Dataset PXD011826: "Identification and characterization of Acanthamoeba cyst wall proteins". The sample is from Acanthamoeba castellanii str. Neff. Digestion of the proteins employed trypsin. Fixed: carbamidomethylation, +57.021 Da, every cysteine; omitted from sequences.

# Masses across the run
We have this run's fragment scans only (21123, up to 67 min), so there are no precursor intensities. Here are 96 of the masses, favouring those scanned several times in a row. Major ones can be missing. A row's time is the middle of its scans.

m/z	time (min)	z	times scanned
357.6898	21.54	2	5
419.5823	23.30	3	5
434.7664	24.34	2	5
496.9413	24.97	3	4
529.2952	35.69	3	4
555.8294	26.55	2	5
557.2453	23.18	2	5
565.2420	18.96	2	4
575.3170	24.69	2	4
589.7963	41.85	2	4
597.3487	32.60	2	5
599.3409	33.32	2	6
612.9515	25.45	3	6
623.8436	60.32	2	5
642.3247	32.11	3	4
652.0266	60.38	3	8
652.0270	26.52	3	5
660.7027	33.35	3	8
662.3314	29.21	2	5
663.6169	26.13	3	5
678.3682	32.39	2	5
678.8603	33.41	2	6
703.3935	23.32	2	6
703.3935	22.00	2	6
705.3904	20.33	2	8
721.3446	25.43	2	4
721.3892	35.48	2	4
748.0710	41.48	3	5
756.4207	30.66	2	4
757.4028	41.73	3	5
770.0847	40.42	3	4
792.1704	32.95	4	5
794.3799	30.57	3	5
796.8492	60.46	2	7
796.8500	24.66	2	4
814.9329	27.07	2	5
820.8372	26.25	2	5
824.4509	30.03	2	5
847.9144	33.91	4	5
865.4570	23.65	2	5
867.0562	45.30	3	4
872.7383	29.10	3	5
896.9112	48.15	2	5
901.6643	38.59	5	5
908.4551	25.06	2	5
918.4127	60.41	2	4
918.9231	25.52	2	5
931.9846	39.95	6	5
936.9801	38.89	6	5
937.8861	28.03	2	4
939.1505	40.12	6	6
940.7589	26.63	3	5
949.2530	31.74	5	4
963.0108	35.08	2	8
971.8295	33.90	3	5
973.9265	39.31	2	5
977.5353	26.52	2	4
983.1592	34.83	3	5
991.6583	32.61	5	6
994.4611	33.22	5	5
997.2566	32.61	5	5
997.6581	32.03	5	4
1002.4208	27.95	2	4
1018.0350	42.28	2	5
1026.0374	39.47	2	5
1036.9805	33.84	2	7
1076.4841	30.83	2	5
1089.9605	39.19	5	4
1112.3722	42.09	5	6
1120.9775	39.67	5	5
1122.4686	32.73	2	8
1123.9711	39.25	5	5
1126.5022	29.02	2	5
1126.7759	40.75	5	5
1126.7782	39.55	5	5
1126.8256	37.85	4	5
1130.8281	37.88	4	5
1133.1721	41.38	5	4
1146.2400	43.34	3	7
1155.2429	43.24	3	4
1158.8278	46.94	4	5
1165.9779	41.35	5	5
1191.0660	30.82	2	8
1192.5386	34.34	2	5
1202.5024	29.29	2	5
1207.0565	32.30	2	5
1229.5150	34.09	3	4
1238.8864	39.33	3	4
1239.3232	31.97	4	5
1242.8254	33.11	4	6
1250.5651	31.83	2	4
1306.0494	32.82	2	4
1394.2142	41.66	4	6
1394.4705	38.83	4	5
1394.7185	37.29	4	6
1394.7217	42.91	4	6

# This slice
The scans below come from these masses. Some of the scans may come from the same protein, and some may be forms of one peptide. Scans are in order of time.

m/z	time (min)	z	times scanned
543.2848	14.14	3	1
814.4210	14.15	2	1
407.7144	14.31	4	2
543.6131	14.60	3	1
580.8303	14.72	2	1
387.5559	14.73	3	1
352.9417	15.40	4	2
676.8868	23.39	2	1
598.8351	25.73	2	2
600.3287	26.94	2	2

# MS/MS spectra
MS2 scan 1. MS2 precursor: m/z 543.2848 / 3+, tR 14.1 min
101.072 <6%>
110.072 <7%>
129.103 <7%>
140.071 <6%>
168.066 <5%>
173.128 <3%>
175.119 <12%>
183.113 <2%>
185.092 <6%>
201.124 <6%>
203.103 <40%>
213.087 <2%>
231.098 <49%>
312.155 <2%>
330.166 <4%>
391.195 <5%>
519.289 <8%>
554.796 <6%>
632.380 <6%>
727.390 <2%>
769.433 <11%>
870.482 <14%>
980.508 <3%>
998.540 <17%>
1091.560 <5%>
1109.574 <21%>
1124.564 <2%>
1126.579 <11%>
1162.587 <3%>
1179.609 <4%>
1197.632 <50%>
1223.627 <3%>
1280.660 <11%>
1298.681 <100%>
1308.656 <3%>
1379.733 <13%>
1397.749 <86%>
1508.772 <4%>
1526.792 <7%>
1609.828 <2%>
Proposed sequence: TEVTAQQTHLKTDR (0.99)
From: Uncharacterized protein (ACA1_296050, L8HLH1)
Ion assignments: 101.072 imm. Q, 110.072 imm. H, 173.128 VT-CO internal, 175.119 y1, 183.113 VT-H2O internal, 201.124 VT internal, 203.103 a2, 213.087 b2-H2O, 231.098 b2, 312.155 b3-H2O, 330.166 b3, 391.195 y3, 519.289 y4, 554.796 y9-H2O(2+), 632.380 y5, 769.433 y6, 870.482 y7, 998.540 y8, 1091.560 b10-H2O, 1197.632 y10, 1280.660 y11-H2O, 1298.681 y11, 1379.733 y12-H2O, 1397.749 y12, 1508.772 y13-H2O, 1526.792 y13

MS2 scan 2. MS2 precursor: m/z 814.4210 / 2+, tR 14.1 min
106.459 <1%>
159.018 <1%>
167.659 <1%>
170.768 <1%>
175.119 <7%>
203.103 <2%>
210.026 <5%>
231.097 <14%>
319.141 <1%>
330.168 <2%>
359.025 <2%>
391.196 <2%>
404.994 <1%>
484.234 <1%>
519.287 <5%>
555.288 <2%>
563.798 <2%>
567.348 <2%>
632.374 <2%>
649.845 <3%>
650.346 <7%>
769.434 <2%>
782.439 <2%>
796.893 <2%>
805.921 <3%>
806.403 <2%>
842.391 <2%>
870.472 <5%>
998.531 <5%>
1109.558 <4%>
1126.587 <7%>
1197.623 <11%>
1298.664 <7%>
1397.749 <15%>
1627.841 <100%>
Same neutral mass as scan 1, at another charge and at about the same time. The peaks in common include that scan's y4, y5, y6, y7, y8, y10, y11 and y12.
Proposed sequence: TEVTAQQTHLKTDR (0.99)
From: Uncharacterized protein (ACA1_296050, L8HLH1)
Ion assignments: 175.119 y1, 203.103 a2, 231.097 b2, 330.168 b3, 391.196 y3, 484.234 b5-H2O, 519.287 y4, 555.288 b10(2+), 563.798 y9(2+), 632.374 y5, 649.845 y11(2+), 769.434 y6, 805.921 p-NH3(2+), 842.391 b8-NH3, 870.472 y7, 998.531 y8, 1109.558 b10, 1126.587 y9, 1197.623 y10, 1298.664 y11, 1397.749 y12, 1627.841 p

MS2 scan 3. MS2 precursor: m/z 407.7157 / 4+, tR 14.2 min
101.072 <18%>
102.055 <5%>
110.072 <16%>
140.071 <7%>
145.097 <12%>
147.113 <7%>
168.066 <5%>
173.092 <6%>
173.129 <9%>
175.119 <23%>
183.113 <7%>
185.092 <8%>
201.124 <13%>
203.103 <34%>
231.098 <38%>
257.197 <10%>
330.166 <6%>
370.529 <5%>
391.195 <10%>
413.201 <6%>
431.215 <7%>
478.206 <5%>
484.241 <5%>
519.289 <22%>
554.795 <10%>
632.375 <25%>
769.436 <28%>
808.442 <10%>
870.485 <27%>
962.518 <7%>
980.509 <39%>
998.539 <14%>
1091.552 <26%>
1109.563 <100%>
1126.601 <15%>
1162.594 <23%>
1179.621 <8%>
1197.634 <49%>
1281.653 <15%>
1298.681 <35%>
Same neutral mass as scan 1, at another charge and at about the same time. The peaks in common include that scan's y3, y4, y5, y6, y7, y8, y10 and y11.
Proposed sequence: TEVTAQQTHLKTDR (0.99)
From: Uncharacterized protein (ACA1_296050, L8HLH1)
Ion assignments: 101.072 imm. Q, 102.055 imm. E, 110.072 imm. H, 145.097 TA-CO internal, 173.092 TA internal, 173.129 VT-CO internal, 175.119 y1, 183.113 VT-H2O internal, 201.124 VT internal, 203.103 a2, 231.098 b2, 330.166 b3, 391.195 y3, 413.201 b4-H2O, 431.215 b4, 484.241 b5-H2O, 519.289 y4, 554.795 y9-H2O(2+), 632.375 y5, 769.436 y6, 870.485 y7, 998.539 y8, 1091.552 b10-H2O, 1109.563 b10, 1126.601 y9, 1179.621 y10-H2O, 1197.634 y10, 1281.653 y11-NH3, 1298.681 y11

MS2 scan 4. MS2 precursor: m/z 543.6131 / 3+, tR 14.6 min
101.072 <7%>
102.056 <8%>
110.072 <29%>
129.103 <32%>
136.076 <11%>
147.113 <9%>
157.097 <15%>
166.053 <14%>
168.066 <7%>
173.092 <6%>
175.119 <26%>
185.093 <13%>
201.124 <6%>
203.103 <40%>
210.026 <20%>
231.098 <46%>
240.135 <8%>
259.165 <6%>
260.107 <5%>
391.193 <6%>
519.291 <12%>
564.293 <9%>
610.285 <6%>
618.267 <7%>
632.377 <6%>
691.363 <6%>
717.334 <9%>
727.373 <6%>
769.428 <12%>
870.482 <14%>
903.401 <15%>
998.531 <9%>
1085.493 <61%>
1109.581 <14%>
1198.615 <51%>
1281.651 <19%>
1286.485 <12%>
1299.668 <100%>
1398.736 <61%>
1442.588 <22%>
Proposed sequence: TEVTAEQTHIKTDR (0.99)
From: Uncharacterized protein (ACA1_296050, L8HLH1) (or a close relative)
Ion assignments: 101.072 imm. Q, 102.056 imm. E, 110.072 imm. H, 173.092 TA internal, 175.119 y1, 201.124 VT internal, 203.103 a2, 231.098 b2, 391.193 y3, 519.291 y4, 564.293 y9(2+), 632.377 y5, 691.363 y12-NH3(2+), 769.428 y6, 870.482 y7, 998.531 y8, 1109.581 y9-H2O, 1198.615 y10, 1281.651 y11-H2O, 1299.668 y11, 1398.736 y12

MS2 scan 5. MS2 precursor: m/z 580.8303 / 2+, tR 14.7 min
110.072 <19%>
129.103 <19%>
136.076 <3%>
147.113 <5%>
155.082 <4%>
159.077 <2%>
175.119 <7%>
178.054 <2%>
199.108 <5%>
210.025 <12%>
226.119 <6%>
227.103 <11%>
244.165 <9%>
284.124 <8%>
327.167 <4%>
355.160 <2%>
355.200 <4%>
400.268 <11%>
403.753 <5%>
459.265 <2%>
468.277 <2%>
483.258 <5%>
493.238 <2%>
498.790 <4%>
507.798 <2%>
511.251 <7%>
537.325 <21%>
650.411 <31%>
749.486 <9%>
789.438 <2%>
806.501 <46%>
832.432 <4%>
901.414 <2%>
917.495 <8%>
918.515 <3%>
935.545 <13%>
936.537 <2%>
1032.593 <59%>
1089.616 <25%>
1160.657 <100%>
Proposed sequence: AGPEGVIHRPK (0.99)
From: Uncharacterized protein (ACA1_296050, L8HLH1)
Ion assignments: 110.072 imm. H, 129.103 y1-H2O, 147.113 y1, 155.082 GP internal, 199.108 PE-CO internal, 226.119 b3, 227.103 PE internal, 244.165 y2, 284.124 GPE internal, 327.167 a4, 355.160 b4, 400.268 y3, 403.753 y7(2+), 459.265 y8-H2O(2+), 468.277 y8(2+), 483.258 a6, 493.238 b6-H2O, 507.798 y9-H2O(2+), 511.251 b6, 537.325 y4, 650.411 y5, 749.486 y6, 806.501 y7, 917.495 b9, 918.515 y8-NH3, 935.545 y8, 1032.593 y9, 1089.616 y10, 1160.657 p

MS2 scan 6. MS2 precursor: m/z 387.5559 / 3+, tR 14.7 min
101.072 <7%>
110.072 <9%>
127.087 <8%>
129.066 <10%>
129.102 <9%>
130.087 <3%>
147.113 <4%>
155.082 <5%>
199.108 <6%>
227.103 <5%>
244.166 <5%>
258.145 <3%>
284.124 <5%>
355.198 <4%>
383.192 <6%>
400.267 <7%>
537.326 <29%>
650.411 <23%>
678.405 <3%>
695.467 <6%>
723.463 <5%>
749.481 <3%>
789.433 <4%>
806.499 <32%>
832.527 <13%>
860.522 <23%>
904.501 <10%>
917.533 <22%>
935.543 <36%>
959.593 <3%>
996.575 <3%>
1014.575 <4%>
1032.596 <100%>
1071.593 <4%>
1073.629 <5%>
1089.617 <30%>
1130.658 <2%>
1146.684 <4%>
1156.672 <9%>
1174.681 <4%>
Same neutral mass as scan 5, at another charge and at about the same time. Recurring here: that scan's y3, y4, y5, y6, y7, y8, y9 and y10.
Proposed sequence: AGPEGVIHRPK (0.99)
From: Uncharacterized protein (ACA1_296050, L8HLH1)
Ion assignments: 101.072 a2, 110.072 imm. H, 127.087 GP-CO internal, 129.066 b2, 129.102 y1-H2O, 130.087 y1-NH3, 147.113 y1, 155.082 GP internal, 199.108 PE-CO internal, 227.103 PE internal, 244.166 y2, 284.124 GPE internal, 383.192 PEGV internal, 400.267 y3, 537.326 y4, 650.411 y5, 749.481 y6, 806.499 y7, 917.533 y8-H2O, 935.543 y8, 1032.596 y9, 1089.617 y10

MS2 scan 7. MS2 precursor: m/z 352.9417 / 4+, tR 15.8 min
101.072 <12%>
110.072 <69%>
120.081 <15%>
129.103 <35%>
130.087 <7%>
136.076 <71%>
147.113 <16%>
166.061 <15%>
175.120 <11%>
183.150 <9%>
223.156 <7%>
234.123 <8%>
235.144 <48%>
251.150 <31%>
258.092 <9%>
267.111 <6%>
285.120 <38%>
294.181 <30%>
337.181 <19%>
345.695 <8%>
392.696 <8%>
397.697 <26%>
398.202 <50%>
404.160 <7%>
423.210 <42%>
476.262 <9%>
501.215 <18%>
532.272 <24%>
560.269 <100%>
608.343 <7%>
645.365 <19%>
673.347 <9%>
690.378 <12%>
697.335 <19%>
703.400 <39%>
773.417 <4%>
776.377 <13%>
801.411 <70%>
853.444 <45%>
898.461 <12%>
Proposed sequence: HERHIQPIIHE (0.99)
From: Uncharacterized protein (ACA1_296050, L8HLH1)
Ion assignments: 101.072 imm. Q, 110.072 imm. H, 223.156 HI-CO internal, 251.150 HI internal, 267.111 b2, 285.120 y2, 337.181 b5(2+), 392.696 b6-NH3(2+), 398.202 y3, 423.210 b3, 476.262 HIQP internal, 532.272 a4, 560.269 b4, 608.343 y5, 673.347 b5, 773.417 a6, 801.411 b6, 898.461 b7

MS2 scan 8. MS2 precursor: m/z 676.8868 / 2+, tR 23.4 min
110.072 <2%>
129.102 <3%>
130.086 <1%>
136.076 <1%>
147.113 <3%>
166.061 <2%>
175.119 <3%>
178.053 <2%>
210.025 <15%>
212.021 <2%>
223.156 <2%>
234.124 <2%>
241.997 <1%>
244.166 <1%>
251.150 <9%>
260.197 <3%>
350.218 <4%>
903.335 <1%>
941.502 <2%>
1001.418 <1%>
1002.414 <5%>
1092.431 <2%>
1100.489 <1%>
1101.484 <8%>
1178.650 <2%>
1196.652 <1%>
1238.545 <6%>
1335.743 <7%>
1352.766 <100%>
Proposed sequence: RAALPAGLEAVER (0.70); else another sequence or form (0.30)
From: Uncharacterized protein (ACA1_296050, L8HLH1), if the peptide is right
Ion assignments: 175.119 y1, 941.502 y9, 1178.650 b12, 1196.652 y12, 1352.766 p

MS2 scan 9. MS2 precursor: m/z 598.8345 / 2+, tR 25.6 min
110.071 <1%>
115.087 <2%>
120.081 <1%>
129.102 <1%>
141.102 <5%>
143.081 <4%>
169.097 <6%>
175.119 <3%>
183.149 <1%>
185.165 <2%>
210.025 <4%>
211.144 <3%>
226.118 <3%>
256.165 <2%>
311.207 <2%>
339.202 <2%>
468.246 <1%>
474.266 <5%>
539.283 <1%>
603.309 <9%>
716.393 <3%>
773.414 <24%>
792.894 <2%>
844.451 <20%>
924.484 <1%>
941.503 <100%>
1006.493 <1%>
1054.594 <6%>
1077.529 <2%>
Proposed sequence: AALPAGLEAVER (0.99)
From: Uncharacterized protein (ACA1_296050, L8HLH1)
Ion assignments: 115.087 a2, 141.102 PA-CO internal, 143.081 b2, 169.097 PA internal, 175.119 y1, 183.149 LP-CO internal, 211.144 LP internal, 226.118 PAG internal, 256.165 b3, 339.202 LPAG internal, 468.246 PAGLE internal, 474.266 y4, 539.283 PAGLEA internal, 603.309 y5, 716.393 y6, 773.414 y7, 844.451 y8, 924.484 y9-NH3, 941.503 y9, 1054.594 y10

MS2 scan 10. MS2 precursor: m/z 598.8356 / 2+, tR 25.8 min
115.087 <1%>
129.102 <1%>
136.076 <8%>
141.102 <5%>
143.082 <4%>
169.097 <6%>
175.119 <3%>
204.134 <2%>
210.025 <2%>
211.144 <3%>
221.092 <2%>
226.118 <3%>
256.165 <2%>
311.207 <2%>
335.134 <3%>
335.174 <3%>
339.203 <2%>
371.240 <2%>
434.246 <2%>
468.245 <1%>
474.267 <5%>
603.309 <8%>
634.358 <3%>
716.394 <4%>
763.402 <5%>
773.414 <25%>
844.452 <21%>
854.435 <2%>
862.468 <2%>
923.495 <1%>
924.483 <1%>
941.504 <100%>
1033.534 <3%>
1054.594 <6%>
Same precursor as scan 9 and at about the same time. Shared peaks include that scan's y1, y4, y5, y6, y7, y8, y9 and y10.
Proposed sequence: AALPAGLEAVER (0.99)
From: Uncharacterized protein (ACA1_296050, L8HLH1)
Ion assignments: 115.087 a2, 141.102 PA-CO internal, 143.082 b2, 169.097 PA internal, 175.119 y1, 211.144 LP internal, 226.118 PAG internal, 256.165 b3, 339.203 LPAG internal, 468.245 PAGLE internal, 474.267 y4, 603.309 y5, 716.394 y6, 773.414 y7, 844.452 y8, 923.495 y9-H2O, 924.483 y9-NH3, 941.504 y9, 1054.594 y10

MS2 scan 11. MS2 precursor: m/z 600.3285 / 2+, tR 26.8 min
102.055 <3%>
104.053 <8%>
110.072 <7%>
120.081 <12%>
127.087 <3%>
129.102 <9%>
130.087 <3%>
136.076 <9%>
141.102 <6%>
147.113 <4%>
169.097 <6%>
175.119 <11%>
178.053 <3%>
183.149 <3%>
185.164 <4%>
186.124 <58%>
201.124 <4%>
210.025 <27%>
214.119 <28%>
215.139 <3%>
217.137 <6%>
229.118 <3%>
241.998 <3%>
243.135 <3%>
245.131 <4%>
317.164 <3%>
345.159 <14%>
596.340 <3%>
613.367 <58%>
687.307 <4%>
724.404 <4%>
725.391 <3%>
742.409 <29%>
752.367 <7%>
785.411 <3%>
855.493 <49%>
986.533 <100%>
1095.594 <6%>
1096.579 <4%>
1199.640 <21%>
Proposed sequence: NVMLEPIVER (0.99)
From: Uncharacterized protein (ACA1_296050, L8HLH1)
Ion assignments: 102.055 imm. E, 104.053 imm. M, 175.119 y1, 186.124 a2, 201.124 VE-CO internal, 214.119 b2, 215.139 LE-CO internal, 217.137 ML-CO internal, 229.118 VE internal, 243.135 LE internal, 245.131 ML internal, 317.164 a3, 345.159 b3, 596.340 y5-NH3, 613.367 y5, 724.404 y6-H2O, 742.409 y6, 855.493 y7, 986.533 y8, 1199.640 p

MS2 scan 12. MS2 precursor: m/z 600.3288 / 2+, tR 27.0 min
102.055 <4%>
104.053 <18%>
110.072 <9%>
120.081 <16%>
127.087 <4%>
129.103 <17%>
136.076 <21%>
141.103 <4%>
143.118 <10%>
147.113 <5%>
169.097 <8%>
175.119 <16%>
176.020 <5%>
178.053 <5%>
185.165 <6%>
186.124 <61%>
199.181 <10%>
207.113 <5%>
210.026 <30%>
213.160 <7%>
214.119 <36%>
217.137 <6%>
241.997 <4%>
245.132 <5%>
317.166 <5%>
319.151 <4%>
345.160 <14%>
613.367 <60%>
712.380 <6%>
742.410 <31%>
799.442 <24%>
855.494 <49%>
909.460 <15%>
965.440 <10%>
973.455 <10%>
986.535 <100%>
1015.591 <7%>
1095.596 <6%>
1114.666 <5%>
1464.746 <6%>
The same precursor as scan 11 and at about the same time. The peaks in common include scan 11's b2, b3, y1, y5, y6, y7 and y8.
Proposed sequence: NVMLEPIVER (0.99)
From: Uncharacterized protein (ACA1_296050, L8HLH1)
Ion assignments: 102.055 imm. E, 104.053 imm. M, 175.119 y1, 185.165 IV-CO internal, 186.124 a2, 213.160 IV internal, 214.119 b2, 217.137 ML-CO internal, 245.132 ML internal, 317.166 a3, 345.160 b3, 613.367 y5, 742.410 y6, 855.494 y7, 986.535 y8

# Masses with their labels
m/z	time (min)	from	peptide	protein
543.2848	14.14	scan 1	TEVTAQQTHLKTDR	Uncharacterized protein (L8HLH1)
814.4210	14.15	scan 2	TEVTAQQTHLKTDR	Uncharacterized protein (L8HLH1)
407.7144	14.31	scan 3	TEVTAQQTHLKTDR	Uncharacterized protein (L8HLH1)
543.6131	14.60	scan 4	TEVTAEQTHIKTDR	Uncharacterized protein (L8HLH1) (or a close relative)
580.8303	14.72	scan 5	AGPEGVIHRPK	Uncharacterized protein (L8HLH1)
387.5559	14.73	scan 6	AGPEGVIHRPK	Uncharacterized protein (L8HLH1)
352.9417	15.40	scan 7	HERHIQPIIHE	Uncharacterized protein (L8HLH1)
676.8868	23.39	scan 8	RAALPAGLEAVER (uncertain)	Uncharacterized protein (L8HLH1), if the peptide is right
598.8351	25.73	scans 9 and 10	AALPAGLEAVER	Uncharacterized protein (L8HLH1)
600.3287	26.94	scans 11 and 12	NVMLEPIVER	Uncharacterized protein (L8HLH1)

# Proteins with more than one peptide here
- Scans 1, 2, 3, 4, 5, 6, 7, 9, 10, 11 and 12: 6 peptides of Uncharacterized protein (ACA1_296050, L8HLH1). These scans cover residues 241-251 and 262-308 of its 508 residues. 1 of the peptides could also come from a close relative. Scan 8 may belong here too.